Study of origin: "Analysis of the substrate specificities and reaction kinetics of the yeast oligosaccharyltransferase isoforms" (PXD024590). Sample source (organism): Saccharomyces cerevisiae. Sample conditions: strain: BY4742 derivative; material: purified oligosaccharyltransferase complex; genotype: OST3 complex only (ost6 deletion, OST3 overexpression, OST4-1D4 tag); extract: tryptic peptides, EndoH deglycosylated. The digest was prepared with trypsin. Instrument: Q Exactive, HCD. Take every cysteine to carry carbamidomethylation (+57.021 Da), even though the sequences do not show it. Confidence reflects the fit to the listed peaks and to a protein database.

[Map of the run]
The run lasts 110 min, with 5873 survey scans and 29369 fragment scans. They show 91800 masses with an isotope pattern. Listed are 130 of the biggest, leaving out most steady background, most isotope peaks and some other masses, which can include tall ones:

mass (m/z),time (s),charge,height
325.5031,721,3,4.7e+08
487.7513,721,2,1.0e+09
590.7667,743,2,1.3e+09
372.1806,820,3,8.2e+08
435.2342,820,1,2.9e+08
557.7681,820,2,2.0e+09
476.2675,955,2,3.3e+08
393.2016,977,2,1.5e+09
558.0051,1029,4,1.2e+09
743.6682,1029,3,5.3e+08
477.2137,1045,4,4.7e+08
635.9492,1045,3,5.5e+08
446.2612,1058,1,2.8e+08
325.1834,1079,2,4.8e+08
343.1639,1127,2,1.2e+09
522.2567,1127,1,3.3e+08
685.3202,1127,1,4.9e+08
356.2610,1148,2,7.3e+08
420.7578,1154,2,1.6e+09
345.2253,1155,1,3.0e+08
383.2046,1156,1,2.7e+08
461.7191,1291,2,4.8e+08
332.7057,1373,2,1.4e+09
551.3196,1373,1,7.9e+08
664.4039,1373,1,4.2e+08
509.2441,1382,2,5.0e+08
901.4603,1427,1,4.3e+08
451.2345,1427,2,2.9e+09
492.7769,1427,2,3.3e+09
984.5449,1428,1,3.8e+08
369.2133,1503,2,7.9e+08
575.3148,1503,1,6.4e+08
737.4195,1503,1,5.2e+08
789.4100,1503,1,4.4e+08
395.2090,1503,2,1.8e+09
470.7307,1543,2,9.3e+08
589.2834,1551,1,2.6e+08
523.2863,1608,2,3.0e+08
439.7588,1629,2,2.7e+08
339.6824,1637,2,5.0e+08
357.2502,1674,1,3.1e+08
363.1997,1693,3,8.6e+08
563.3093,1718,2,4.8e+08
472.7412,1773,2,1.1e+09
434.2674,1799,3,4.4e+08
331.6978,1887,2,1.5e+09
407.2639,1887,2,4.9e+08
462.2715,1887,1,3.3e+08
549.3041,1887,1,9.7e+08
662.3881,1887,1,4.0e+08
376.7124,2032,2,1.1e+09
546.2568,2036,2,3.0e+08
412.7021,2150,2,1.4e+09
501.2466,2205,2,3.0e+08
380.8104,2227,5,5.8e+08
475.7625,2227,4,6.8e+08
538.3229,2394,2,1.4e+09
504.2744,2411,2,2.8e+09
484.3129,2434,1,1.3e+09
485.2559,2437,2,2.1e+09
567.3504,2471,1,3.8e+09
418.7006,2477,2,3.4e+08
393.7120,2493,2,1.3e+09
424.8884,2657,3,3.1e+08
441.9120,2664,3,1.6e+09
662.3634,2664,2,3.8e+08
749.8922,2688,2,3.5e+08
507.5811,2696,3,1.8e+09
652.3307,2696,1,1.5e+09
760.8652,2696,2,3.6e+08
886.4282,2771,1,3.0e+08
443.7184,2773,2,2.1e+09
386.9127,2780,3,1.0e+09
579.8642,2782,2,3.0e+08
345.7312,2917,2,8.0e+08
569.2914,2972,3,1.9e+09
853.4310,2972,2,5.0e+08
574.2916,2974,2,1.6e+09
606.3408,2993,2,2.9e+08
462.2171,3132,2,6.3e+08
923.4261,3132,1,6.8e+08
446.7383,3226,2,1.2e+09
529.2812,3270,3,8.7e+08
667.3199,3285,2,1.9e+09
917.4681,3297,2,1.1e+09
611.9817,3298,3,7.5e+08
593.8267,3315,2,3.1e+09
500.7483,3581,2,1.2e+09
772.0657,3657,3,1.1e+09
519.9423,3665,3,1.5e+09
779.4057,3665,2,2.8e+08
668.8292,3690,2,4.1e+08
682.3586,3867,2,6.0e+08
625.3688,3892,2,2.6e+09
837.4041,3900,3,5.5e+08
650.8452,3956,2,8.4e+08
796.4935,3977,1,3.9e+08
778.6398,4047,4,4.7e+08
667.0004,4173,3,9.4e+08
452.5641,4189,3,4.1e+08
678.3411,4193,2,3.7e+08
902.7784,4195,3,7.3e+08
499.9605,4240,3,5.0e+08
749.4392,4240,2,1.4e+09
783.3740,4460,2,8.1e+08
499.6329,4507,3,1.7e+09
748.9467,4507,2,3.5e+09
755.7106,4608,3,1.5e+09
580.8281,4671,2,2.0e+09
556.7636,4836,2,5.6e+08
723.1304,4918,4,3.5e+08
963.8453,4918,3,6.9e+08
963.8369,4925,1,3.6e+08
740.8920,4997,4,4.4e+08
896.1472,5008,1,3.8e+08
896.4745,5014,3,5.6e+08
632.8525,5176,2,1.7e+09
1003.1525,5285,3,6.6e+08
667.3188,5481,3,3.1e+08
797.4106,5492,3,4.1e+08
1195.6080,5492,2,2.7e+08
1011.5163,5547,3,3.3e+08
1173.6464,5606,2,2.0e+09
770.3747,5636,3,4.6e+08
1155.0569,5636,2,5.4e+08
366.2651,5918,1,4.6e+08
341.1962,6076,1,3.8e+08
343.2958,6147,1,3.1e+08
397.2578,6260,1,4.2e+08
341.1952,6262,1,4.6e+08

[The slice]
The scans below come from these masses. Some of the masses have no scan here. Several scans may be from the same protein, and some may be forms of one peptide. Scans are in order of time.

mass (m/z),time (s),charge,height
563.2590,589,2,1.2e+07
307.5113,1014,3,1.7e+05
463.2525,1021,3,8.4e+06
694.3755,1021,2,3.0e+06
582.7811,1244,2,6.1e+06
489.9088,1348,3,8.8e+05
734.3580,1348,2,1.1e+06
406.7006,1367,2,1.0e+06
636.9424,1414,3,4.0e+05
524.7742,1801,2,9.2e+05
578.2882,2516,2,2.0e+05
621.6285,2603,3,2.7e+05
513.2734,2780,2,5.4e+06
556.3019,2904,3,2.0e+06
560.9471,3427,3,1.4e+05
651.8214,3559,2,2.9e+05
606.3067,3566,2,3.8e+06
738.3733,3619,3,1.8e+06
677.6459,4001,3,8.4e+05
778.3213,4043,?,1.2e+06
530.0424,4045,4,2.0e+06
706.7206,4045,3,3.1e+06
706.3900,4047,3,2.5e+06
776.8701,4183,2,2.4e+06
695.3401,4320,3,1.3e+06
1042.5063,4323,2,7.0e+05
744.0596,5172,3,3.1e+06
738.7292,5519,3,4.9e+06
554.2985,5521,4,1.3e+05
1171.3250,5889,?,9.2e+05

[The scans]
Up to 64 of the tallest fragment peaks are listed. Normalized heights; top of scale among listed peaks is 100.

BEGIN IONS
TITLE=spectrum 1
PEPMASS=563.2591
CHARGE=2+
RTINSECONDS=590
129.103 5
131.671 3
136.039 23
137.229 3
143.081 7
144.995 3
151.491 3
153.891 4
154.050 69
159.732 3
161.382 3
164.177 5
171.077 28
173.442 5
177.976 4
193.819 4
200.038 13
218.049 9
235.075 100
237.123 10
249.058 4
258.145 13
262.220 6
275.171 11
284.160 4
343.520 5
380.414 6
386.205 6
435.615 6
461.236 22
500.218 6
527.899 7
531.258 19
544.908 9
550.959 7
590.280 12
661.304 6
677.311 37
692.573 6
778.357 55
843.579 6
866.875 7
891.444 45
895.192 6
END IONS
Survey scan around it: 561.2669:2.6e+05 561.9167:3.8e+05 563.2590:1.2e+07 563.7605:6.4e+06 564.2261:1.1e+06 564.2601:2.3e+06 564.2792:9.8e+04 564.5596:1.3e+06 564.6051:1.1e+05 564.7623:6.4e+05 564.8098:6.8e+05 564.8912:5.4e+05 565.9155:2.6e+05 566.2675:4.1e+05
First choice: SM[+15.9949]ITSEGEQK 99%
Interpreted peaks: 235.075 (b2+), 778.357 (y7+), 891.444 (y8+), 677.311 (y6+), 171.077 (b2-CH4SO+), 461.236 (y4+), 531.258 (p-CH4SO++), 258.145 (y2-NH3+), 590.280 (y5+), 275.171 (y2+), 386.205 (y3-H2O+), 129.103 (y1-H2O+), 284.160 (b3-CH4SO+)

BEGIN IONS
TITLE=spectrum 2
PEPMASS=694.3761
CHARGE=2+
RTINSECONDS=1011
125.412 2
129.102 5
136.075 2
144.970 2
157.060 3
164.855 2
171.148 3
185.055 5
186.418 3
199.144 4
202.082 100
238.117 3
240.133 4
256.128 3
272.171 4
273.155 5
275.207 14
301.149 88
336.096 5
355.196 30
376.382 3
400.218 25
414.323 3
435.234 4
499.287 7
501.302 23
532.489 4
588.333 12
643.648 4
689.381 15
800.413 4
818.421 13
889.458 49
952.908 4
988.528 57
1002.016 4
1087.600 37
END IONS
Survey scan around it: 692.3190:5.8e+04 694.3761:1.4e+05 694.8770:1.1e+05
First choice: SNVVVAETSPEKK 99%
Interpreted peaks: 202.082 (b2+), 301.149 (b3+), 988.528 (y9+), 889.458 (y8+), 1087.600 (y10+), 355.196 (internal PEK), 400.218 (b4+), 501.302 (y4+), 689.381 (y6+), 275.207 (y2+), 818.421 (y7+), 588.333 (y5+), 499.287 (b5+), 273.155 (a3+), 129.102 (y1-H2O+), 185.055 (b2-NH3+), 199.144 (internal VV), 800.413 (b8+), 171.148 (internal VV-CO)

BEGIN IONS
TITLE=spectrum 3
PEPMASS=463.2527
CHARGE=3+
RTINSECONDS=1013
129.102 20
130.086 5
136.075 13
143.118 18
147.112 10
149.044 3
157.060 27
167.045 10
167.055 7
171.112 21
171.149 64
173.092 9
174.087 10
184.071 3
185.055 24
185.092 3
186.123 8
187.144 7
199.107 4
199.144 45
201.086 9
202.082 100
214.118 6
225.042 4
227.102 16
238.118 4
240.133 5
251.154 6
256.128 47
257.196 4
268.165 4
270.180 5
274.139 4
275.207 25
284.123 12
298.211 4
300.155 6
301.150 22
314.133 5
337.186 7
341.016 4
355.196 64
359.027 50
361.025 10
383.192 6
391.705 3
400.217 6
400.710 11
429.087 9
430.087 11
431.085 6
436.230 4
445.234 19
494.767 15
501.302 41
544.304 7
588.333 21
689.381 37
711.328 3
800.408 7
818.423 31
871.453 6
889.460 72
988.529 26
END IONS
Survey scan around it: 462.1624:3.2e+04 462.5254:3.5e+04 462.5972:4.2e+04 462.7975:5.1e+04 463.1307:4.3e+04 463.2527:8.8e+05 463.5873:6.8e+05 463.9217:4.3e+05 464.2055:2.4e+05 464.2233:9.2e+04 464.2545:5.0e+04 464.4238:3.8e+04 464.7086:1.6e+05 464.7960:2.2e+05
Same neutral mass as scan 2, at another charge and at about the same time. Recurring here: that scan's b8+, y2+, y4+, y5+, y6+, y7+, y8+ and y9+.
First choice: SNVVVAETSPEKK 99%
Interpreted peaks: 202.082 (b2+), 889.460 (y8+), 355.196 (internal PEK), 171.149 (internal VV-CO), 199.144 (internal VV), 501.302 (y4+), 689.381 (y6+), 818.423 (y7+), 988.529 (y9+), 275.207 (y2+), 185.055 (b2-NH3+), 301.150 (b3+), 588.333 (y5+), 171.112 (internal VA), 129.102 (y1-H2O+), 445.234 (y8++), 143.118 (internal VA-CO), 227.102 (internal PE), 494.767 (y9++), 284.123 (b3-NH3+), 400.710 (y7-H2O++), 147.112 (y1+), 174.087 (a2+), 201.086 (internal AE), 173.092 (internal AE-CO), 186.123 (internal NV-CO), 544.304 (y10++), 800.408 (b8+), 337.186 (internal PEK-H2O), 400.217 (b4+), 300.155 (internal VAE), 214.118 (internal NV), 251.154 (y4++), 383.192 (b4-NH3+), 871.453 (y8-H2O+), 270.180 (internal VVA), 130.086 (y1-NH3+), 314.133 (internal SPE), 257.196 (y2-H2O+), 436.230 (y8-H2O++), 298.211 (internal VVV), 199.107 (internal PE-CO), 185.092 (internal SP), 184.071 (b2-H2O+)

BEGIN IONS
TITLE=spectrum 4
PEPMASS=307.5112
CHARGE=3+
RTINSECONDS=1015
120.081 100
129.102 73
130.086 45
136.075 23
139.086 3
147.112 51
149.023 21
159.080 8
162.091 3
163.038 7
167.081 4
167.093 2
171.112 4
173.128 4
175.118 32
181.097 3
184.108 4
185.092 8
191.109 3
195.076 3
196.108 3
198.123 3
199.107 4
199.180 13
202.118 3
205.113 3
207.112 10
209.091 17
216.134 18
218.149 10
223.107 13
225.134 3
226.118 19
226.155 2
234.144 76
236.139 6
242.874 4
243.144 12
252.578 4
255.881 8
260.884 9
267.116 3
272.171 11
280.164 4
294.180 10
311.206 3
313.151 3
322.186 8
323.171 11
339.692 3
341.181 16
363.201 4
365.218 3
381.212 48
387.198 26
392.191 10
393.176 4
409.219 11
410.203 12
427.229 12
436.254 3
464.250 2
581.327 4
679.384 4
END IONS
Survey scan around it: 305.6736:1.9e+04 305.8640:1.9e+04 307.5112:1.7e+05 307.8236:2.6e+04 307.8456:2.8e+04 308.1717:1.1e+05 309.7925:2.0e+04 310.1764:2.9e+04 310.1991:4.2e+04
First choice: NKPSLFSK 99%
Interpreted peaks: 120.081 (immonium F), 234.144 (y2+), 129.102 (y1-H2O+), 147.112 (y1+), 381.212 (y3+), 130.086 (y1-NH3+), 226.118 (b2-NH3+), 216.134 (y2-H2O+), 427.229 (b4+), 410.203 (b4-NH3+), 243.144 (b2+), 409.219 (b4-H2O+), 323.171 (b3-NH3+), 322.186 (b3-H2O+), 185.092 (internal PS), 167.081 (internal PS-H2O), 581.327 (y5+), 363.201 (y3-H2O+), 339.692 (y6++), 191.109 (y3++), 205.113 (b4-H2O++), 225.134 (b2-H2O+), 162.091 (b3-NH3++), 226.155 (internal KP)

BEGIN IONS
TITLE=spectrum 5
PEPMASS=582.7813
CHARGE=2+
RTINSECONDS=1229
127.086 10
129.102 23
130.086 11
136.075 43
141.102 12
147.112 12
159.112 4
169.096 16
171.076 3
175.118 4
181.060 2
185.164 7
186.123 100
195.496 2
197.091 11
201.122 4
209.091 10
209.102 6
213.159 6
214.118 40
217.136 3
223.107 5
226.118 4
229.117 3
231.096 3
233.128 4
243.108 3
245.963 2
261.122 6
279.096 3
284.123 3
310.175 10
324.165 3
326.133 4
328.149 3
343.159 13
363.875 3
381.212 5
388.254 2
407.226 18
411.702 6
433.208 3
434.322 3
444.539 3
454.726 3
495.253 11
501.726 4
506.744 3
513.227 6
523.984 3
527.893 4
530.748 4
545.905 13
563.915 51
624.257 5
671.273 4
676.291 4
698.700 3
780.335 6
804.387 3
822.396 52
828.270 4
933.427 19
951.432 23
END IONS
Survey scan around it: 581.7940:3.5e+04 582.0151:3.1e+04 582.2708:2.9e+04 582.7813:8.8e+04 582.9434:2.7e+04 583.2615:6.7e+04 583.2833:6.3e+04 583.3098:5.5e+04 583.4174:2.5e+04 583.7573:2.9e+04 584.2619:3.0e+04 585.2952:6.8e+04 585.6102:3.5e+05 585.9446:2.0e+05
First choice: NVEPTENAYK 99%
Interpreted peaks: 186.123 (a2+), 822.396 (y7+), 136.075 (immonium Y), 214.118 (b2+), 951.432 (y8+), 129.102 (y1-H2O+), 933.427 (y8-H2O+), 343.159 (b3+), 147.112 (y1+), 197.091 (b2-NH3+), 130.086 (y1-NH3+), 495.253 (y4+), 310.175 (y2+), 411.702 (y7++), 513.227 (internal PTENA), 381.212 (y3+), 326.133 (b3-NH3+), 676.291 (internal PTENAY), 201.122 (internal VE-CO), 229.117 (internal VE), 804.387 (y7-H2O+), 231.096 (internal TE), 328.149 (internal EPT)

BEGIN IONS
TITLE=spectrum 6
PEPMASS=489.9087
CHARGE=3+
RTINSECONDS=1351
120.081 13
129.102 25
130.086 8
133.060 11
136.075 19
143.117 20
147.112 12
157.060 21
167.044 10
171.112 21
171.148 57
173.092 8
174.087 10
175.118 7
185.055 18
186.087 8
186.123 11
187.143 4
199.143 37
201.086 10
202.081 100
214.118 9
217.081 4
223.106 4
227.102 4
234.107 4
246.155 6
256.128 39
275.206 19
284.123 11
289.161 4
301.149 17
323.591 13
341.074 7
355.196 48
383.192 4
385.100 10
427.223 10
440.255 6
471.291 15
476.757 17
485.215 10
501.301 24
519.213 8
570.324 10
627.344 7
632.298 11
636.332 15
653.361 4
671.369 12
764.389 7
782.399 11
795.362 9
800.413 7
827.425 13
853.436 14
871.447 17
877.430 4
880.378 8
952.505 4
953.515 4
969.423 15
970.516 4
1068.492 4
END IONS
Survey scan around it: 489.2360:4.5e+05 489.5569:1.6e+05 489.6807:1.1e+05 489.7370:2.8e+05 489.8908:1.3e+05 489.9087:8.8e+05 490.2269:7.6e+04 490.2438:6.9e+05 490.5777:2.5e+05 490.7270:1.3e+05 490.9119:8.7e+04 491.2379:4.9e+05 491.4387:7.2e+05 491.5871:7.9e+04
Compared with scan 2, the neutral mass is about 79.97 Da heavier. Recurring here: scan 2's b2+, b3+, b8+, y2+ and y4+. Shifted by that mass: that scan's y8+ to 969.423, y9+ to 1068.492.
First choice: SNVVVAETS[+79.9663]PEKK 85% or SNVVVAET[+79.9663]SPEKK 10%
The peaks do not settle the modification site.
Interpreted peaks, assuming the first: 202.081 (b2+), 355.196 (internal PEK), 129.102 (y1-H2O+), 501.301 (y4+), 275.206 (y2+), 185.055 (b2-NH3+), 301.149 (b3+), 871.447 (y8-H3PO4+), 969.423 (y8+), 671.369 (y6-H3PO4+), 147.112 (y1+), 284.123 (b3-NH3+), 782.399 (b8-H2O+), 485.215 (y8++), 174.087 (a2+), 570.324 (b6+), 130.086 (y1-NH3+), 880.378 (y7-H2O+), 800.413 (b8+), 970.516 (y9-H3PO4+), 383.192 (b4-NH3+), 1068.492 (y9+)

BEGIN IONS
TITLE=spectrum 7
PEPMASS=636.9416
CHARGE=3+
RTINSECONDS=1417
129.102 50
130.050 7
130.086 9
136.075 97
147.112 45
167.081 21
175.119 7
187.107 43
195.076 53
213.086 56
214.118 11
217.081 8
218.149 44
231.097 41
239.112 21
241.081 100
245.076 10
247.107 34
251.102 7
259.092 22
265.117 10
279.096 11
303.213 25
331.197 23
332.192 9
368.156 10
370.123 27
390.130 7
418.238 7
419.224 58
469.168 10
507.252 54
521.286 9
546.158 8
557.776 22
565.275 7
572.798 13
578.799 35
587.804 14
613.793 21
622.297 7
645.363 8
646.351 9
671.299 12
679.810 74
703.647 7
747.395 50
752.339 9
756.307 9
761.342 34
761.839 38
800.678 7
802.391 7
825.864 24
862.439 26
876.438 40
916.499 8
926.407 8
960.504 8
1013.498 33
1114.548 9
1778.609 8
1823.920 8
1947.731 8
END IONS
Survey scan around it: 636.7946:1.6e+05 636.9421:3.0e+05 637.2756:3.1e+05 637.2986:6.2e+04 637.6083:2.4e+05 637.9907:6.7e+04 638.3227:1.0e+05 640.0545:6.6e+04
First choice: EEEYDETHETNISNAK 99%
Interpreted peaks: 241.081 (b2-H2O+), 136.075 (immonium Y), 679.810 (y12++), 419.224 (y4+), 507.252 (y9++), 129.102 (y1-H2O+), 747.395 (y7+), 147.112 (y1+), 218.149 (y2+), 231.097 (a2+), 876.438 (y8+), 761.839 (y13++ iso1), 761.342 (y13++), 1013.498 (y9+), 370.123 (b3-H2O+), 825.864 (y14++), 557.776 (y10++), 259.092 (b2+), 239.112 (internal TH), 671.299 (y12-NH3++), 279.096 (internal YD), 368.156 (internal ETH), 245.076 (internal DE), 1114.548 (y10+), 130.086 (y1-NH3+), 752.339 (y13-H2O++), 646.351 (y6+), 332.192 (y3+), 217.081 (internal DE-CO), 622.297 (y11++), 251.102 (internal YD-CO)

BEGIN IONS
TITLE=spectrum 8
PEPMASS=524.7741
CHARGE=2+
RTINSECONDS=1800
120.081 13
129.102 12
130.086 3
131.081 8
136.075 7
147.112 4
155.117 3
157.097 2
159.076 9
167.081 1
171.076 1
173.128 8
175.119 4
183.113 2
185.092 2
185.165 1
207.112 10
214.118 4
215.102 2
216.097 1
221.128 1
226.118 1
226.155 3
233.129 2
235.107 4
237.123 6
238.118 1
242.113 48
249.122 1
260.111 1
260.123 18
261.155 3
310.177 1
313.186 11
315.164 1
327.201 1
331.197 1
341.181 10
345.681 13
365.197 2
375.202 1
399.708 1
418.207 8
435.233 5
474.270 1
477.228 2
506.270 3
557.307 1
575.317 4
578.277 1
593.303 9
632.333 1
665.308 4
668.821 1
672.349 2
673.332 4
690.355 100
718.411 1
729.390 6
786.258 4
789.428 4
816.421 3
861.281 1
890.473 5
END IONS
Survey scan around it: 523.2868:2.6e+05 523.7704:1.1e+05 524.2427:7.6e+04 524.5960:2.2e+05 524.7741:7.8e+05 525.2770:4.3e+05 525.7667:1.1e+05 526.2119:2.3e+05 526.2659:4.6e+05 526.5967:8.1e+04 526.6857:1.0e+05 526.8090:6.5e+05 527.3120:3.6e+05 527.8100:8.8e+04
First choice: SATVPSAPYR 99%
Interpreted peaks: 690.355 (y6+), 242.113 (b3-H2O+), 260.123 (b3+), 345.681 (y6++), 341.181 (b4-H2O+), 159.076 (b2+), 593.303 (y5+), 131.081 (a2+), 418.207 (y3-NH3+), 136.075 (immonium Y), 435.233 (y3+), 890.473 (y8+), 673.332 (y6-NH3+), 175.119 (y1+), 789.428 (y7+), 506.270 (y4+), 157.097 (internal PS-CO), 185.092 (internal PS), 672.349 (y6-H2O+), 167.081 (internal PS-H2O)

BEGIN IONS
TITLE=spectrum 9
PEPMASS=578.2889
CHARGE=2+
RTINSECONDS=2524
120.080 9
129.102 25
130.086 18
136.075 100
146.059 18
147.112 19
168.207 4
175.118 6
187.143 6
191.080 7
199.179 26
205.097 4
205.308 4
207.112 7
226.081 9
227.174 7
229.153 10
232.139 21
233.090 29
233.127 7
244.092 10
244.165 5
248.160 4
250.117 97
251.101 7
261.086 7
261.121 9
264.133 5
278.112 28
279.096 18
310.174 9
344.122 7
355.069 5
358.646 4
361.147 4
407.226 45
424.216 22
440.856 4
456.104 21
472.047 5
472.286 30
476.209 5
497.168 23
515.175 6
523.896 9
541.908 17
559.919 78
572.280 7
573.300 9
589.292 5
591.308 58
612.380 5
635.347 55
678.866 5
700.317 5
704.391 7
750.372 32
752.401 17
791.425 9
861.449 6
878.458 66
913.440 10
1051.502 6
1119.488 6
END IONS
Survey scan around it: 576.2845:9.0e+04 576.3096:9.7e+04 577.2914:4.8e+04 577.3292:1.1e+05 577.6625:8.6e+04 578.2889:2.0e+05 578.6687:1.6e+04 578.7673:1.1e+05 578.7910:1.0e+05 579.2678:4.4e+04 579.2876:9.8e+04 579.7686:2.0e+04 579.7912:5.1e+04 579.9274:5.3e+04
First choice: NYSSLPSPYK 99%
Interpreted peaks: 136.075 (immonium Y), 250.117 (a2+), 878.458 (y8+), 591.308 (y5+), 407.226 (y3+), 233.090 (internal YS-H2O), 278.112 (b2+), 129.102 (y1-H2O+), 147.112 (y1+), 130.086 (y1-NH3+), 261.121 (internal PY), 791.425 (y7+), 573.300 (y5-H2O+), 310.174 (y2+), 251.101 (internal YS), 233.127 (internal PY-CO), 261.086 (b2-NH3+), 704.391 (y6+)

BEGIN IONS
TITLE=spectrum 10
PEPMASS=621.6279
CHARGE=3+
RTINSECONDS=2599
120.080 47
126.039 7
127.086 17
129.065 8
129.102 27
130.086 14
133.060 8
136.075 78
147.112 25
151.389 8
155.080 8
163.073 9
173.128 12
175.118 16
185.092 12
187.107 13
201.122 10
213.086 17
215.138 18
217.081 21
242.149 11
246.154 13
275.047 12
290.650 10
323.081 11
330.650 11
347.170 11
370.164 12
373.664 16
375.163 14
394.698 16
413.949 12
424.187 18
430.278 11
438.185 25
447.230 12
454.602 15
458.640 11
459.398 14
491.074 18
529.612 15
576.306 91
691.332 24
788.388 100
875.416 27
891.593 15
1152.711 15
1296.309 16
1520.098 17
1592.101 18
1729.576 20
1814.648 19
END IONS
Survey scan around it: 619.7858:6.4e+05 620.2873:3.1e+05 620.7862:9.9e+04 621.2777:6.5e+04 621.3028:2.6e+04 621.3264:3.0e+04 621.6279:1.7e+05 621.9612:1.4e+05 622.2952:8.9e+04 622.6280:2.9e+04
First choice: PGGYFHSEISPDSTVNR 99%
Interpreted peaks: 788.388 (y7+), 576.306 (y5+), 136.075 (immonium Y), 120.080 (immonium F), 875.416 (y8+), 438.185 (b8++), 691.332 (y6+), 217.081 (internal SE), 213.086 (internal PD), 127.086 (a2+), 175.118 (y1+), 394.698 (y7++), 373.664 (b7++), 375.163 (b4+), 185.092 (internal SP), 173.128 (internal IS-CO), 347.170 (a4+), 201.122 (internal IS), 155.080 (b2+)

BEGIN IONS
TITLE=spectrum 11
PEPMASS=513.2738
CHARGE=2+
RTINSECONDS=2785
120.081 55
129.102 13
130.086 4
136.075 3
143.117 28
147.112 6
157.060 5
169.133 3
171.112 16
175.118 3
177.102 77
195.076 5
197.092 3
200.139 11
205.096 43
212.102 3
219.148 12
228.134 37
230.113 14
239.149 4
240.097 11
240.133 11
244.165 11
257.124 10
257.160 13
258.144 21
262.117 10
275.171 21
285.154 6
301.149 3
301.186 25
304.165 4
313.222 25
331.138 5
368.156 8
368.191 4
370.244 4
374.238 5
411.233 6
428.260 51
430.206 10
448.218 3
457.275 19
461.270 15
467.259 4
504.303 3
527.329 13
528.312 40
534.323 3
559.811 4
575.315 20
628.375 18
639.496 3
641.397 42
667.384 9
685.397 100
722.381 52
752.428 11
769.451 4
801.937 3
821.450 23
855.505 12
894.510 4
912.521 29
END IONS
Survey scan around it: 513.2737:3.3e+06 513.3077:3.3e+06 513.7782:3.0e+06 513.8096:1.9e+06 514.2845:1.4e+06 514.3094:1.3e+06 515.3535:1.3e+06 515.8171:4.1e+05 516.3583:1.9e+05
First choice: GFVFNSVQK 99%
Interpreted peaks: 177.102 (a2+), 120.081 (immonium F), 722.381 (y6+), 205.096 (b2+), 821.450 (y7+), 275.171 (y2+), 258.144 (y2-NH3+), 575.315 (y5+), 461.270 (y4+), 257.160 (y2-H2O+), 129.102 (y1-H2O+), 147.112 (y1+), 374.238 (y3+), 130.086 (y1-NH3+), 304.165 (b3+), 301.149 (internal NSV), 448.218 (internal VFNS)

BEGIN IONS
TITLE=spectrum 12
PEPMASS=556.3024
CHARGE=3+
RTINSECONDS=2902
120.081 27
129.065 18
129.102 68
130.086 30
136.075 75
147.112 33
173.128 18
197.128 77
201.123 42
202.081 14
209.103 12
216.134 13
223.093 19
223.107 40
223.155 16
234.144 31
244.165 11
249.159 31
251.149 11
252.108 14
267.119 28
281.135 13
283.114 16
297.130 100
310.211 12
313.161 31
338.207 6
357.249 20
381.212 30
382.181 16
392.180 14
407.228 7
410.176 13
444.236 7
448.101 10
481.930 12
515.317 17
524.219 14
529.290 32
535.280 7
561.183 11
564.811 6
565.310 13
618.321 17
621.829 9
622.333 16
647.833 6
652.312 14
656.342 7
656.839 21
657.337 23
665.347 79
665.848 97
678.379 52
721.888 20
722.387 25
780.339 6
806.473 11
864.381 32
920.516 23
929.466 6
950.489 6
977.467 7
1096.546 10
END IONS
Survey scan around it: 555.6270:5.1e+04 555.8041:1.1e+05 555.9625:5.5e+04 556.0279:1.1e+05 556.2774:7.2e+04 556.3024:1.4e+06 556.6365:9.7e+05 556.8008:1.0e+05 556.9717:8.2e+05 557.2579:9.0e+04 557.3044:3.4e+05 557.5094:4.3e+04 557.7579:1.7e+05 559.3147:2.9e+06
Relative to scan 4, this peptide measures about 746.37 Da heavier. Shared peaks include scan 4's y1+, y2+ and y3+.
First choice: [-17.0265]-QIISNAHNKPSLFSK 99%
Interpreted peaks: 665.848 (y12++ iso1), 665.347 (y12++), 197.128 (a2+), 129.102 (y1-H2O+), 678.379 (y6+), 147.112 (y1+), 529.290 (y9++), 234.144 (y2+), 130.086 (y1-NH3+), 381.212 (y3+), 120.081 (immonium F), 722.387 (y13++ iso1), 920.516 (y8+), 657.337 (y12-NH3++ iso1), 656.839 (y12-NH3++), 721.888 (y13++), 216.134 (y2-H2O+), 410.176 (internal SNAH), 310.211 (a3+), 806.473 (y7+), 621.829 (y11++), 407.228 (b4-H2O+), 656.342 (y12-H2O++), 338.207 (b3+), 564.811 (y10++)

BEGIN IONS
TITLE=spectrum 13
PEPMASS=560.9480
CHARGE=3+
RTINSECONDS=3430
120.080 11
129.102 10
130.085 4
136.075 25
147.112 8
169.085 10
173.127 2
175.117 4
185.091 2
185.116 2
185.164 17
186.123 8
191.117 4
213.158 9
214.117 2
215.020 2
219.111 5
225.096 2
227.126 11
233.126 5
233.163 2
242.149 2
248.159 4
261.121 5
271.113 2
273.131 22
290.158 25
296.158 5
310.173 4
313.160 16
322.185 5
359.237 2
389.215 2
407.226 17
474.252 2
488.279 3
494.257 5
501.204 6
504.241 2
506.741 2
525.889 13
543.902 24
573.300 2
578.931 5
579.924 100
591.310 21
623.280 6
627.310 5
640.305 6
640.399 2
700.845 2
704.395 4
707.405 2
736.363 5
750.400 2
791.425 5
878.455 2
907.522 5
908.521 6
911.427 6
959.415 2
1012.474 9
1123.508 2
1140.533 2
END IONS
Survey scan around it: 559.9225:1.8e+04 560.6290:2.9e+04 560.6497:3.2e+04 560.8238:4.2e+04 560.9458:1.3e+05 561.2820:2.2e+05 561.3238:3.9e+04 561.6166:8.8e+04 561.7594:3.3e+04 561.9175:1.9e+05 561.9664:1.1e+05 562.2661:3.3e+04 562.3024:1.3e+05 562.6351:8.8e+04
Against scan 9, the neutral mass is about 525.26 Da heavier. The peaks in common include that scan's y1+, y2+, y3+, y5+, y6+, y7+ and y8+.
First choice: KYSFNYSSLPSPYK 99%
Interpreted peaks: 136.075 (immonium Y), 591.310 (y5+), 407.226 (y3+), 120.080 (immonium F), 129.102 (y1-H2O+), 147.112 (y1+), 640.305 (b5+), 623.280 (b5-NH3+), 494.257 (y4+), 791.425 (y7+), 296.158 (y5++), 704.395 (y6+), 310.173 (y2+), 130.085 (y1-NH3+), 573.300 (y5-H2O+), 878.455 (y8+), 959.415 (b8-H2O+), 389.215 (y3-H2O+)

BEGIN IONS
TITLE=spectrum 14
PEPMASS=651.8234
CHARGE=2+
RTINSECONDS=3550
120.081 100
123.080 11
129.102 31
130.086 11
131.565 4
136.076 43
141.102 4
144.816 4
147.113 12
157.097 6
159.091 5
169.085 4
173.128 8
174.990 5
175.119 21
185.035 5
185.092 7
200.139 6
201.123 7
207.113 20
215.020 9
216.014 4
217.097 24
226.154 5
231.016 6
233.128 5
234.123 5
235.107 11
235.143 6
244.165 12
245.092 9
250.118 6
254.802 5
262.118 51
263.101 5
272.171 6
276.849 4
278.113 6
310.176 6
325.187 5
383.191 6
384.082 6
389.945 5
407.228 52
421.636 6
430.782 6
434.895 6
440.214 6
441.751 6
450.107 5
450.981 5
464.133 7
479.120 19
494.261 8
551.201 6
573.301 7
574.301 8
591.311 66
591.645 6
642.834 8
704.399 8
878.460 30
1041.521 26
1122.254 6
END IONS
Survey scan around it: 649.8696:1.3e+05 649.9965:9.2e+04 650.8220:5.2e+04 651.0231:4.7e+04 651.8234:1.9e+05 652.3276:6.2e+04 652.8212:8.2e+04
Against scan 9, the neutral mass is about 147.07 Da heavier. Recurring here: scan 9's y1+, y2+, y3+, y5+, y6+ and y8+.
First choice: FNYSSLPSPYK 99%
Interpreted peaks: 120.081 (immonium F), 591.311 (y5+), 407.228 (y3+), 262.118 (b2+), 136.076 (immonium Y), 129.102 (y1-H2O+), 878.460 (y8+), 1041.521 (y9+), 147.113 (y1+), 130.086 (y1-NH3+), 245.092 (b2-NH3+), 173.128 (internal SL-CO), 704.399 (y6+), 494.261 (y4+), 573.301 (y5-H2O+), 201.123 (internal SL), 185.092 (internal PS), 250.118 (internal NY-CO), 310.176 (y2+), 278.113 (internal NY), 157.097 (internal PS-CO), 234.123 (a2+)

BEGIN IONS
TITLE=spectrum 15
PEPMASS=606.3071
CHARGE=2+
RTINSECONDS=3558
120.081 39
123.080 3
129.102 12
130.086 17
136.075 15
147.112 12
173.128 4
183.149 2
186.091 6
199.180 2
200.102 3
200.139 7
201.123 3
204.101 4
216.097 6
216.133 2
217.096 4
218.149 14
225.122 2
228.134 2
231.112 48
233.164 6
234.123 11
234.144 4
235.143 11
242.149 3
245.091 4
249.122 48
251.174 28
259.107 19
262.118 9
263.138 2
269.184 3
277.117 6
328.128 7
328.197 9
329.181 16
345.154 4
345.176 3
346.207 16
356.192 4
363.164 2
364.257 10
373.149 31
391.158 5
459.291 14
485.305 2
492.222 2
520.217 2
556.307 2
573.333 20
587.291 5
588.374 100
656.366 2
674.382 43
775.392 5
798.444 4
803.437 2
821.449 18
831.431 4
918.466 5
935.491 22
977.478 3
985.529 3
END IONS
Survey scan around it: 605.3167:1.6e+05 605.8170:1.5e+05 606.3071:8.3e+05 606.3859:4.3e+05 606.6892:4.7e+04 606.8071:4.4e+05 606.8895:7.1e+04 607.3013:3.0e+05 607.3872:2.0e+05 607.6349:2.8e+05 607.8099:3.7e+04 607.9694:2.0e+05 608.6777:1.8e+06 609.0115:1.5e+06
First choice: EFNFTNLQAK 99%
Interpreted peaks: 249.122 (a2+), 674.382 (y6+), 120.081 (immonium F), 373.149 (b3-H2O+), 935.491 (y8+), 573.333 (y5+), 259.107 (b2-H2O+), 821.449 (y7+), 130.086 (y1-NH3+), 346.207 (y3+), 329.181 (y3-NH3+), 218.149 (y2+), 459.291 (y4+), 147.112 (y1+), 129.102 (y1-H2O+), 234.123 (internal FN-CO), 328.197 (y3-H2O+), 262.118 (internal FN), 200.139 (y2-H2O+), 216.097 (internal TN), 277.117 (b2+), 918.466 (y8-NH3+), 391.158 (b3+), 356.192 (internal NLQ), 201.123 (y2-NH3+), 200.102 (internal QA), 242.149 (internal LQ), 803.437 (y7-H2O+), 556.307 (y5-NH3+), 656.366 (y6-H2O+), 228.134 (internal NL), 520.217 (b4-H2O+), 363.164 (a3+)

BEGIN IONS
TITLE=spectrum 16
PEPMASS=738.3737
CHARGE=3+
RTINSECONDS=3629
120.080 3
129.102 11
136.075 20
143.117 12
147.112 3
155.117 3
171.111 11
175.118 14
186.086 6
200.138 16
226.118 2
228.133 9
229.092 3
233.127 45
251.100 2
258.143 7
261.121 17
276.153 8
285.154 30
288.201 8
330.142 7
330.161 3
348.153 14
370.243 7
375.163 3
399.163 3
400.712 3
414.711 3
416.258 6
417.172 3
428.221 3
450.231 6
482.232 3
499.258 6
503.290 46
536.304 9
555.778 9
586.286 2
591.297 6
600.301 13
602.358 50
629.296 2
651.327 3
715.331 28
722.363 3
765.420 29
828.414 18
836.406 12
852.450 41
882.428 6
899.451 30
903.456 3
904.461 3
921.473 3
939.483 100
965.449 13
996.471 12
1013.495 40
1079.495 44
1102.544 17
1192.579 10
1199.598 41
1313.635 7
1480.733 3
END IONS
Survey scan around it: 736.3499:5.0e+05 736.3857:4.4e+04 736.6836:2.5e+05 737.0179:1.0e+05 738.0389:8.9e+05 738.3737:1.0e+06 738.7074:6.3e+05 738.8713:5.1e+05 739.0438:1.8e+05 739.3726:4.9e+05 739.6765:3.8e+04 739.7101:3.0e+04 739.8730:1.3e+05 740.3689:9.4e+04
First choice: KNNAASELANPYSSYVSQIR picked at isotope +1 99%
Interpreted peaks: 939.483 (y8+), 602.358 (y5+), 503.290 (y4+), 233.127 (internal PY-CO), 852.450 (y7+), 1199.598 (y10+), 1013.495 (b10+), 899.451 (b9+), 765.420 (y6+), 715.331 (b7+), 136.075 (immonium Y), 828.414 (b8+), 1102.544 (y9+), 261.121 (internal PY), 348.153 (internal PYS), 175.118 (y1+), 600.301 (y10++), 996.471 (b10-NH3+), 555.778 (b11++), 288.201 (y2+), 1313.635 (y11+), 330.142 (internal PYS-H2O), 882.428 (b9-NH3+), 450.231 (b9++), 416.258 (y3+), 591.297 (y10-H2O++), 499.258 (b5+), 186.086 (internal NA), 482.232 (b5-NH3+), 414.711 (b8++), 375.163 (internal NPY), 428.221 (b4+), 921.473 (y8-H2O+), 1480.733 (y13-NH3+), 330.161 (internal SEL), 229.092 (internal NN), 251.100 (internal YS), 226.118 (b2-NH3+), 586.286 (b6+)

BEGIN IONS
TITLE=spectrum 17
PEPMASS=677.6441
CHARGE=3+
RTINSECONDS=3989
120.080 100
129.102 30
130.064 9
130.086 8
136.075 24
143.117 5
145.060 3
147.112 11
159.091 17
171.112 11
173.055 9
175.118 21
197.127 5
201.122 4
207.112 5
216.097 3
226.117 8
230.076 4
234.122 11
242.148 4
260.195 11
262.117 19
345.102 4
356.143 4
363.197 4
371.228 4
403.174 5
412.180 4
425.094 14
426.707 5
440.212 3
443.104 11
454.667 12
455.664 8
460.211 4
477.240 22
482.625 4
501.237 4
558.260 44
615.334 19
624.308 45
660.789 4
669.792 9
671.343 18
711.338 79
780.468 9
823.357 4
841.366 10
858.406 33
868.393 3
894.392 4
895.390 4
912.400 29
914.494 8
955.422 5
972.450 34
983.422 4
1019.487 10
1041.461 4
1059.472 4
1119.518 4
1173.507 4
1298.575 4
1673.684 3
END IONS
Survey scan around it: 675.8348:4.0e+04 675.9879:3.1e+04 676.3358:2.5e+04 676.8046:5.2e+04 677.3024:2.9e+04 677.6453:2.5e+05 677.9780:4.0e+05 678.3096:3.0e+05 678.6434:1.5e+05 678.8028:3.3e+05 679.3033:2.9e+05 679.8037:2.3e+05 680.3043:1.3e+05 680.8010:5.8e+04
First choice: DGGDKPPSSAFNFSFNTSR 99%
Interpreted peaks: 120.080 (immonium F), 711.338 (y6+), 624.308 (y5+), 972.450 (y8+), 858.406 (y7+), 912.400 (b10+), 477.240 (y4+), 175.118 (y1+), 262.117 (internal FN), 234.122 (internal FN-CO), 841.366 (b9+), 173.055 (b2+), 955.422 (y8-NH3+), 823.357 (b9-H2O+), 1173.507 (b12+), 230.076 (b3+), 1119.518 (y9+), 412.180 (b9-H2O++), 345.102 (b4+), 1059.472 (b11+), 460.211 (y4-NH3+), 660.789 (b13++), 363.197 (y3+), 1041.461 (b11-H2O+), 894.392 (b10-H2O+), 440.212 (internal PPSSA), 216.097 (internal NT), 145.060 (a2+)

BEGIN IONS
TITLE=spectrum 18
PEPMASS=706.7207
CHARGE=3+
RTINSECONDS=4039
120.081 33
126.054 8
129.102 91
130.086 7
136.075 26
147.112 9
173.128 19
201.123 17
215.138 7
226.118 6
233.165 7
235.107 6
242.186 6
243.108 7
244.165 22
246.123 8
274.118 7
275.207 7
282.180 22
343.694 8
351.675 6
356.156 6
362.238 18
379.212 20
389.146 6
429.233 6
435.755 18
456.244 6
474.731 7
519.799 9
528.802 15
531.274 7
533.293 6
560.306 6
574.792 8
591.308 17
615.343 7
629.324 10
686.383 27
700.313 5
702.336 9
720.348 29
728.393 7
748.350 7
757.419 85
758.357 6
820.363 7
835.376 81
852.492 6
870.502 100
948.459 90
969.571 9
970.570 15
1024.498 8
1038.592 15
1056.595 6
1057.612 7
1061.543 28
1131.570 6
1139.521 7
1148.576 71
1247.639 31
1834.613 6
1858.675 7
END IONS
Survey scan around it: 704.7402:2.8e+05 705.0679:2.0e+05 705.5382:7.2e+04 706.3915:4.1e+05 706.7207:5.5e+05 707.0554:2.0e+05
First choice: KISNTAAALVSLLDENDSKK picked at isotope +1 99%
Interpreted peaks: 870.502 (b9+), 129.102 (y1-H2O+), 948.459 (y8+), 757.419 (b8+), 835.376 (y7+), 1148.576 (y10+), 1247.639 (y11+), 720.348 (y6+), 1061.543 (y9+), 686.383 (b7+), 379.212 (b8++), 173.128 (internal IS-CO), 362.238 (y3+), 435.755 (b9++), 201.123 (internal IS), 591.308 (y5+), 1038.592 (b11-H2O+), 970.570 (b10+ iso1), 528.802 (b11++), 969.571 (b10+), 519.799 (b11-H2O++), 702.336 (y6-H2O+), 147.112 (y1+), 574.792 (y10++), 343.694 (b7++), 130.086 (y1-NH3+), 531.274 (y9++), 474.731 (y8++), 275.207 (y2+), 615.343 (b6+), 429.233 (internal SLLD), 1056.595 (b11+), 351.675 (y6-H2O++), 242.186 (b2+), 852.492 (b9-H2O+)

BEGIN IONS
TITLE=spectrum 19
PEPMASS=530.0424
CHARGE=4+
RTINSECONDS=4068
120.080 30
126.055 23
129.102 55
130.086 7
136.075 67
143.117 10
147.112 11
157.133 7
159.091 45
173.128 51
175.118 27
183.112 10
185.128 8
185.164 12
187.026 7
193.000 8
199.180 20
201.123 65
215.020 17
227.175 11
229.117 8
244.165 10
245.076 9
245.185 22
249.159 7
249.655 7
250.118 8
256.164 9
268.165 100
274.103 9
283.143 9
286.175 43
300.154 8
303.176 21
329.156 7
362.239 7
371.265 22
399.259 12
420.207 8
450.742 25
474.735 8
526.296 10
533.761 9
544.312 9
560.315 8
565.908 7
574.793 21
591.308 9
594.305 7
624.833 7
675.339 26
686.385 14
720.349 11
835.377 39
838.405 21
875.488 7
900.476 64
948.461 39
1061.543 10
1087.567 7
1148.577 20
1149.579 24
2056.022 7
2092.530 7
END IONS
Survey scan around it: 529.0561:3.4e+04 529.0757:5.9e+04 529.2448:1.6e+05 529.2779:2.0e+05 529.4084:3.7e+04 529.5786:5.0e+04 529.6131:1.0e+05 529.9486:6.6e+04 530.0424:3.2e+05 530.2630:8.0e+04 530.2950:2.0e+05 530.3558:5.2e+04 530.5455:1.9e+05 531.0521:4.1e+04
First choice: KISNTAAALVSLLDENDSKK 99%
Interpreted peaks: 129.102 (y1-H2O+), 835.377 (y7+), 948.461 (y8+), 1149.579 (y10+ iso1), 574.793 (y10++), 1148.577 (y10+), 686.385 (b7+), 147.112 (y1+), 720.349 (y6+), 1061.543 (y9+), 526.296 (b5-H2O+), 544.312 (b5+), 591.308 (y5+), 474.735 (y8++), 130.086 (y1-NH3+), 362.239 (y3+)

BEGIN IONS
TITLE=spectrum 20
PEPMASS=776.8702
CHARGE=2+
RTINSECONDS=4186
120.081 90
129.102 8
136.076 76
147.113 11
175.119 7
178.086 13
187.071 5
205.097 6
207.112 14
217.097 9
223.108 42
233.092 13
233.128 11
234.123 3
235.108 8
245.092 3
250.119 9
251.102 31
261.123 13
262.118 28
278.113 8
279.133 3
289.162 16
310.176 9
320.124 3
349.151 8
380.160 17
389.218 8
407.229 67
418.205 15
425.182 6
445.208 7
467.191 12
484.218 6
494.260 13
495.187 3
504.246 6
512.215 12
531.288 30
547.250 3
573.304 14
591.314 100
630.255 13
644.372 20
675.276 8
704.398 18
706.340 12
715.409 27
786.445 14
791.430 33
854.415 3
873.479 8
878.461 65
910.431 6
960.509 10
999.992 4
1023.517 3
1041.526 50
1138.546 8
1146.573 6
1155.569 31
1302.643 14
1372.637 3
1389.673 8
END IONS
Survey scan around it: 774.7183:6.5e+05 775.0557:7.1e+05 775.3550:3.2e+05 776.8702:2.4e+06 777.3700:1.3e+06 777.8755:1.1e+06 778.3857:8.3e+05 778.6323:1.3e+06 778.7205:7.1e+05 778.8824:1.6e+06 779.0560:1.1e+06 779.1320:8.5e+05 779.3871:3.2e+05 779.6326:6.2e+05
Against scan 13, the neutral mass is about 128.10 Da lighter. Recurring here: that scan's y1+, y2+, y3+, y4+, y5+, y6+, y7+ and y8+. Moved by the same mass: that scan's b5+ to 512.215 (b4+ here).
First choice: YSFNYSSLPSPYK 99%
Interpreted peaks: 591.314 (y5+), 120.081 (immonium F), 136.076 (immonium Y), 407.229 (y3+), 878.461 (y8+), 1041.526 (y9+), 223.108 (a2+), 791.430 (y7+), 251.102 (b2+), 1155.569 (y10+), 262.118 (internal FN), 704.398 (y6+), 380.160 (b3-H2O+), 573.304 (y5-H2O+), 1302.643 (y11+), 207.112 (internal SF-CO), 233.092 (b2-H2O+), 261.123 (internal PY), 494.260 (y4+), 512.215 (b4+), 233.128 (internal PY-CO), 147.113 (y1+), 217.097 (internal SF-H2O), 310.176 (y2+), 250.119 (internal NY-CO), 1389.673 (y12+), 389.218 (y3-H2O+), 349.151 (internal SFN), 235.108 (internal SF), 129.102 (y1-H2O+), 1138.546 (y10-NH3+), 278.113 (internal NY), 675.276 (b5+), 445.208 (internal PSPY), 425.182 (internal FNY), 484.218 (a4+), 234.123 (internal FN-CO), 1023.517 (y9-H2O+), 495.187 (b4-NH3+), 1372.637 (y12-NH3+)

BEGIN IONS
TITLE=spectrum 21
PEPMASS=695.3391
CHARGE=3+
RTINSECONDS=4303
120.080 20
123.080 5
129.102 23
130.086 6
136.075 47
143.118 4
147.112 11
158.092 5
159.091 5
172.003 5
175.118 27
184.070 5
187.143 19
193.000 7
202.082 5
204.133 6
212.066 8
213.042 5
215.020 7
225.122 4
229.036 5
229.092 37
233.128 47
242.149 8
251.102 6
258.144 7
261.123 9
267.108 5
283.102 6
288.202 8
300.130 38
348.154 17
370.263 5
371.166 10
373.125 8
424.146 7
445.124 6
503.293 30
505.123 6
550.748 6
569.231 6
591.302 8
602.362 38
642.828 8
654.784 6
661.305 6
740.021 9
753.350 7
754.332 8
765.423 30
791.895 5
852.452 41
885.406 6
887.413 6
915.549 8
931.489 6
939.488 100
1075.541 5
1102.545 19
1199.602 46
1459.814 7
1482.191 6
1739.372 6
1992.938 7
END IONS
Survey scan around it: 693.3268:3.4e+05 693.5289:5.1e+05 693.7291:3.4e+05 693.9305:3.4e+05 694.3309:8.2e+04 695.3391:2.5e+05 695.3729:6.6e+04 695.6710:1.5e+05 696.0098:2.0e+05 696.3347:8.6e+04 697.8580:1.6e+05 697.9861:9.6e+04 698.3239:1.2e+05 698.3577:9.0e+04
First choice: NNAASELANPYSSYVSQIR 99%
Interpreted peaks: 939.488 (y8+), 136.075 (immonium Y), 233.128 (internal PY-CO), 1199.602 (y10+), 852.452 (y7+), 602.362 (y5+), 300.130 (b3+), 229.092 (b2+), 503.293 (y4+), 765.423 (y6+), 175.118 (y1+), 1102.545 (y9+), 348.154 (internal PYS), 371.166 (b4+), 261.123 (internal PY), 754.332 (b8-NH3+), 288.202 (y2+), 242.149 (internal QI), 212.066 (b2-NH3+), 591.302 (y10-H2O++), 753.350 (b8-H2O+), 885.406 (b9+), 569.231 (b6-H2O+), 283.102 (b3-NH3+), 251.102 (internal YS), 158.092 (y1-NH3+)

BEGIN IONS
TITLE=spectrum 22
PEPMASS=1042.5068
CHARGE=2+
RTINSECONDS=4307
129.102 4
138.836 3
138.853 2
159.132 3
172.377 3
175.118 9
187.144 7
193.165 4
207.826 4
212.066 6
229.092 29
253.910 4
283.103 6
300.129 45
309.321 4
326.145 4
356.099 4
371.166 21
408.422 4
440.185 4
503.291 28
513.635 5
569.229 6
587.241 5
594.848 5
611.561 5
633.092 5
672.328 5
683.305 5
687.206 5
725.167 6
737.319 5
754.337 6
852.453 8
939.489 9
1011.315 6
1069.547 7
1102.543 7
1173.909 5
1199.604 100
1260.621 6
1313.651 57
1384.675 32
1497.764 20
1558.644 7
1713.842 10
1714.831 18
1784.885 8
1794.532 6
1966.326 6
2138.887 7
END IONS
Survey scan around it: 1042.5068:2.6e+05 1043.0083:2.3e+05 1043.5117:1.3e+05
The same neutral mass as scan 21, in a different charge state and at about the same time. The peaks in common include that scan's b3+, b4+, y1+, y4+, y7+, y8+, y9+ and y10+.
First choice: NNAASELANPYSSYVSQIR 99%
Interpreted peaks: 1199.604 (y10+), 1313.651 (y11+), 300.129 (b3+), 1384.675 (y12+), 229.092 (b2+), 503.291 (y4+), 371.166 (b4+), 1497.764 (y13+), 1714.831 (y15+ iso1), 1713.842 (y15+), 939.489 (y8+), 175.118 (y1+), 852.453 (y7+), 1784.885 (y16+), 1102.543 (y9+), 212.066 (b2-NH3+), 569.229 (b6-H2O+), 283.103 (b3-NH3+), 754.337 (b8-NH3+), 683.305 (b7-NH3+), 587.241 (b6+), 440.185 (b5-H2O+)

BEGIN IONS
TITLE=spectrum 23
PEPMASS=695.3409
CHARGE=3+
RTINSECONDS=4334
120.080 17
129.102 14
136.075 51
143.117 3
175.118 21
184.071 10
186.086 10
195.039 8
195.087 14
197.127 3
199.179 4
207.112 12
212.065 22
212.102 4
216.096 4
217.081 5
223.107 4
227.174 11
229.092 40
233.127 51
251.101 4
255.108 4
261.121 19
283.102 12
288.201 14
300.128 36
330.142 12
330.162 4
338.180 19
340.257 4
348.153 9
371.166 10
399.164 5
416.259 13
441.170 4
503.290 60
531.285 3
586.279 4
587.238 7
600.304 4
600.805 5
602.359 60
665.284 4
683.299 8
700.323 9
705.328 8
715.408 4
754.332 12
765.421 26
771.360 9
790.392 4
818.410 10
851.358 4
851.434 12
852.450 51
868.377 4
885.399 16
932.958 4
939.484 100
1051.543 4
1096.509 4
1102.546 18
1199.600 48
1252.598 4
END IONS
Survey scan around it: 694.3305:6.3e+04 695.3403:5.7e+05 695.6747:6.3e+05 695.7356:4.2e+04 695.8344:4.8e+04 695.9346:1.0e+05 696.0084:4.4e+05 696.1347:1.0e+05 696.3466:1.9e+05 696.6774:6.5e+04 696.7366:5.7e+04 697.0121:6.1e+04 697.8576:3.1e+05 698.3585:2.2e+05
Same neutral mass as scan 22, in a different charge state and at about the same time. The peaks in common include that scan's b4+, b6+, y1+, y4+, y7+, y8+, y9+ and y10+.
First choice: NNAASELANPYSSYVSQIR 99%
Interpreted peaks: 939.484 (y8+), 602.359 (y5+), 503.290 (y4+), 136.075 (immonium Y), 852.450 (y7+), 233.127 (internal PY-CO), 1199.600 (y10+), 229.092 (b2+), 300.128 (b3+), 765.421 (y6+), 212.065 (b2-NH3+), 175.118 (y1+), 261.121 (internal PY), 1102.546 (y9+), 885.399 (b9+), 288.201 (y2+), 416.259 (y3+), 754.332 (b8-NH3+), 283.102 (b3-NH3+), 330.142 (internal PYS-H2O), 186.086 (internal NA), 371.166 (b4+), 771.360 (b8+), 700.323 (b7+), 348.153 (internal PYS), 683.299 (b7-NH3+), 587.238 (b6+), 600.805 (y10++ iso1), 217.081 (internal SE), 223.107 (internal YS-CO), 868.377 (b9-NH3+), 212.102 (internal NP), 216.096 (internal SQ), 330.162 (internal SEL), 251.101 (internal YS), 600.304 (y10++), 441.170 (b5-NH3+)

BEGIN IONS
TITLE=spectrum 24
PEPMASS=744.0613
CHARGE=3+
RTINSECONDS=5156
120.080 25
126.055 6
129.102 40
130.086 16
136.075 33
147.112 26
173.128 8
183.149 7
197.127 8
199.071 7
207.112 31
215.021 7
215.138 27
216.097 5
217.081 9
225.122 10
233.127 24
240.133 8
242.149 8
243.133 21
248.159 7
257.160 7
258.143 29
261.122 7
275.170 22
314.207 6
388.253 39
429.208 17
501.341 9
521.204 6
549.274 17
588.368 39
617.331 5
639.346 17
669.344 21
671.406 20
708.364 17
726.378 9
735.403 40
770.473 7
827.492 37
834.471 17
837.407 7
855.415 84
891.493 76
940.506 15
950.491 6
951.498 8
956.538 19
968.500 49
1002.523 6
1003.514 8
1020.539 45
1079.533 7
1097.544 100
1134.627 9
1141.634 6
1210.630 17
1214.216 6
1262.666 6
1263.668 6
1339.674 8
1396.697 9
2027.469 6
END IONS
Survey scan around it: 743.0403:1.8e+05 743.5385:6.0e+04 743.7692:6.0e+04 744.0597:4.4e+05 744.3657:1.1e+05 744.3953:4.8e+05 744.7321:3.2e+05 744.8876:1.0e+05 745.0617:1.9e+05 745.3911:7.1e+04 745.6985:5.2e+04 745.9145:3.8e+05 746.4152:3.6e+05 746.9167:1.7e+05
First choice: KGNEPLSEIEIEGVM[+15.9949]SLLQK 99%
Interpreted peaks: 1097.544 (b10+), 855.415 (b8+), 891.493 (y8+), 968.500 (b9+), 1020.539 (y9+), 129.102 (y1-H2O+), 735.403 (y6+), 388.253 (y3+), 588.368 (y5+), 827.492 (y8-CH4SO+), 258.143 (y2-NH3+), 215.138 (internal EI-CO), 147.112 (y1+), 275.170 (y2+), 669.344 (internal PLSEIE), 243.133 (internal EI), 671.406 (y6-CH4SO+), 956.538 (y9-CH4SO+), 834.471 (y7+), 549.274 (b10++), 1210.630 (b11+), 429.208 (b4+), 708.364 (b7-H2O+), 639.346 (b6+), 130.086 (y1-NH3+), 940.506 (a9+), 225.122 (internal EI-H2O), 1396.697 (b13+), 726.378 (b7+), 217.081 (internal SE), 501.341 (y4+), 1339.674 (b12+), 1003.514 (y9-NH3+), 242.149 (internal LQ), 257.160 (y2-H2O+), 1079.533 (b10-H2O+), 770.473 (y7-CH4SO+), 837.407 (b8-H2O+), 199.071 (internal SE-H2O), 1263.668 (y11+ iso1), 1262.666 (y11+), 1002.523 (y9-H2O+), 950.491 (b9-H2O+), 314.207 (internal SLL)

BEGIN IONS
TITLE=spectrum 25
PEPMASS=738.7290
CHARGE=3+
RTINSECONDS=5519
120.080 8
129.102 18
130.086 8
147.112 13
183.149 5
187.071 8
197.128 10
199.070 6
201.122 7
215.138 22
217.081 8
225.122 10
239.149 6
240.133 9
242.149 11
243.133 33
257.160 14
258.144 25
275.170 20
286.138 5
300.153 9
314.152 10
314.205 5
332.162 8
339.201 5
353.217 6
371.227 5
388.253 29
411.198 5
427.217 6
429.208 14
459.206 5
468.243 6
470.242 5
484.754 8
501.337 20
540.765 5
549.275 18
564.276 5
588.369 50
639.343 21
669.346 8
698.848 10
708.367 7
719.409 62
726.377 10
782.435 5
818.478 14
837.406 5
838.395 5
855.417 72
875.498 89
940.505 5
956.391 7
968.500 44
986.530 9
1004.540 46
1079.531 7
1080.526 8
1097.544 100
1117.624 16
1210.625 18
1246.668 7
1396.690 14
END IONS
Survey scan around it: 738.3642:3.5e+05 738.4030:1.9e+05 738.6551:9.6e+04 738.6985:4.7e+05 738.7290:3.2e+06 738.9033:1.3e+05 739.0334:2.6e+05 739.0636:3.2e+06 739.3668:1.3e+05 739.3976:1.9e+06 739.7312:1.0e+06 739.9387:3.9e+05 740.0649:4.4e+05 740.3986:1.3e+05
Against scan 24, the neutral mass is about 16.00 Da lighter. Recurring here: that scan's b10++, b11+, b13+, y1+, y2+, y3+, y4+ and y5+. Moved by the same mass: scan 24's y6+ to 719.409, y7+ to 818.478, y8+ to 875.498, y9+ to 1004.540, y11+ to 1246.668.
First choice: KGNEPLSEIEIEGVMSLLQK 99%
Interpreted peaks: 1097.544 (b10+), 875.498 (y8+), 855.417 (b8+), 719.409 (y6+), 588.369 (y5+), 1004.540 (y9+), 968.500 (b9+), 243.133 (internal EI), 388.253 (y3+), 258.144 (y2-NH3+), 215.138 (internal EI-CO), 639.343 (b6+), 501.337 (y4+), 275.170 (y2+), 549.275 (b10++), 129.102 (y1-H2O+), 1210.625 (b11+), 1117.624 (y10+), 818.478 (y7+), 429.208 (b4+), 257.160 (y2-H2O+), 1396.690 (b13+), 147.112 (y1+), 242.149 (internal LQ), 225.122 (internal EI-H2O), 698.848 (b13++), 314.152 (internal MSL-H2O), 726.377 (b7+), 300.153 (internal IEG), 986.530 (y9-H2O+), 217.081 (internal SE), 1080.526 (b10-NH3+), 332.162 (internal MSL), 130.086 (y1-NH3+), 187.071 (internal EG), 484.754 (b9++), 669.346 (internal PLSEIE), 1079.531 (b10-H2O+), 1246.668 (y11+), 708.367 (b7-H2O+), 201.122 (internal LS), 427.217 (internal EPLS), 199.070 (internal SE-H2O), 411.198 (b4-H2O+), 286.138 (internal EGV), 838.395 (b8-NH3+), 540.765 (b10-NH3++), 837.406 (b8-H2O+), 940.505 (a9+), 371.227 (y3-NH3+), 459.206 (internal SEIE), 314.205 (internal SLL)

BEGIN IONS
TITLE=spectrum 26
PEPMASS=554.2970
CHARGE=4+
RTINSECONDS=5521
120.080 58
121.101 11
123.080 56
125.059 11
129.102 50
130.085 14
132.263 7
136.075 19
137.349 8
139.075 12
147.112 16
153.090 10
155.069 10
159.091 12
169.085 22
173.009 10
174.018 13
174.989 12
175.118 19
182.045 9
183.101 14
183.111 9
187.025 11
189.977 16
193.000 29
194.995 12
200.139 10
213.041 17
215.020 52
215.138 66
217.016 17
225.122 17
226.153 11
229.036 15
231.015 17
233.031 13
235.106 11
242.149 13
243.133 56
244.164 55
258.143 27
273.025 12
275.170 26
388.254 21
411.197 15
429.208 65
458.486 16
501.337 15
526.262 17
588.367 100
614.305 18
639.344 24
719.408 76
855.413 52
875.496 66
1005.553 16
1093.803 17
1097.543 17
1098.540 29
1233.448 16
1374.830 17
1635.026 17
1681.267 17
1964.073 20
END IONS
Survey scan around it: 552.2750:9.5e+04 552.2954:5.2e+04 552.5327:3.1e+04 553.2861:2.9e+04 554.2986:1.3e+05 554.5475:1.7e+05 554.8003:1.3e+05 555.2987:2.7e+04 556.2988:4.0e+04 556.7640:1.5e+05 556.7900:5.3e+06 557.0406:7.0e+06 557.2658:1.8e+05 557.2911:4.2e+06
The same neutral mass as scan 25, at another charge and at about the same time. Shared peaks include that scan's b10+, y1+, y2+, y3+, y4+, y5+, y6+ and y8+.
First choice: KGNEPLSEIEIEGVMSLLQK 99%
Interpreted peaks: 588.367 (y5+), 719.408 (y6+), 875.496 (y8+), 429.208 (b4+), 855.413 (b8+), 129.102 (y1-H2O+), 258.143 (y2-NH3+), 275.170 (y2+), 639.344 (b6+), 388.254 (y3+), 526.262 (b5+), 1097.543 (b10+), 147.112 (y1+), 501.337 (y4+), 411.197 (b4-H2O+), 130.085 (y1-NH3+)

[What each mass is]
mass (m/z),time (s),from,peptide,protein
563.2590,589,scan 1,SM[+15.9949]ITSEGEQK,NUP60
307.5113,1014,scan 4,NKPSLFSK,NUP60
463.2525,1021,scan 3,SNVVVAETSPEKK,NUP60
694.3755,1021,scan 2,SNVVVAETSPEKK,NUP60
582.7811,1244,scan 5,NVEPTENAYK,NUP60
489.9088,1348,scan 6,SNVVVAETS[+79.9663]PEKK (site uncertain),NUP60
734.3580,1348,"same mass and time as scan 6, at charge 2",SNVVVAETS[+79.9663]PEKK (site uncertain),NUP60
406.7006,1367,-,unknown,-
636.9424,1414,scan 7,EEEYDETHETNISNAK,NUP60
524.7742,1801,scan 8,SATVPSAPYR,NUP60
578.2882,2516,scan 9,NYSSLPSPYK,NUP60
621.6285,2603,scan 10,PGGYFHSEISPDSTVNR,NUP60
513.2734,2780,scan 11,GFVFNSVQK,NUP60
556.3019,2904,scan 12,[-17.0265]-QIISNAHNKPSLFSK,NUP60
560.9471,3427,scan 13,KYSFNYSSLPSPYK,NUP60
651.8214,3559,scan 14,FNYSSLPSPYK,NUP60
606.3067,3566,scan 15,EFNFTNLQAK,NUP60
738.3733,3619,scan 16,KNNAASELANPYSSYVSQIR picked at isotope +1,NUP60
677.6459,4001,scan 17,DGGDKPPSSAFNFSFNTSR,NUP60
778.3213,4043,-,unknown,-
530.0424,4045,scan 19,KISNTAAALVSLLDENDSKK,NUP60
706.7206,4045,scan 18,KISNTAAALVSLLDENDSKK picked at isotope +1,NUP60
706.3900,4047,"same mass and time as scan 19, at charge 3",KISNTAAALVSLLDENDSKK,NUP60
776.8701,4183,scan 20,YSFNYSSLPSPYK,NUP60
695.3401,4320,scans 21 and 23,NNAASELANPYSSYVSQIR,NUP60
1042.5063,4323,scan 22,NNAASELANPYSSYVSQIR,NUP60
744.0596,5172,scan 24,KGNEPLSEIEIEGVM[+15.9949]SLLQK,NUP60
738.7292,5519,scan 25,KGNEPLSEIEIEGVMSLLQK,NUP60
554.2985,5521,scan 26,KGNEPLSEIEIEGVMSLLQK,NUP60
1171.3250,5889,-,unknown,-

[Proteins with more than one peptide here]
- Scans 1, 2, 3, 4, 5, 6, 7, 8, 9, 10, 11, 12, 13, 14, 15, 16, 17, 18, 19, 20, 21, 22, 23, 24, 25 and 26: 19 peptides of Nucleoporin NUP60 (NUP60, P39705). These scans cover residues 10-19, 21-35, 72-88, 106-121, 129-148, 152-161, 212-225, 268-306, 374-415, 426-435 and 468-476 of its 539 residues.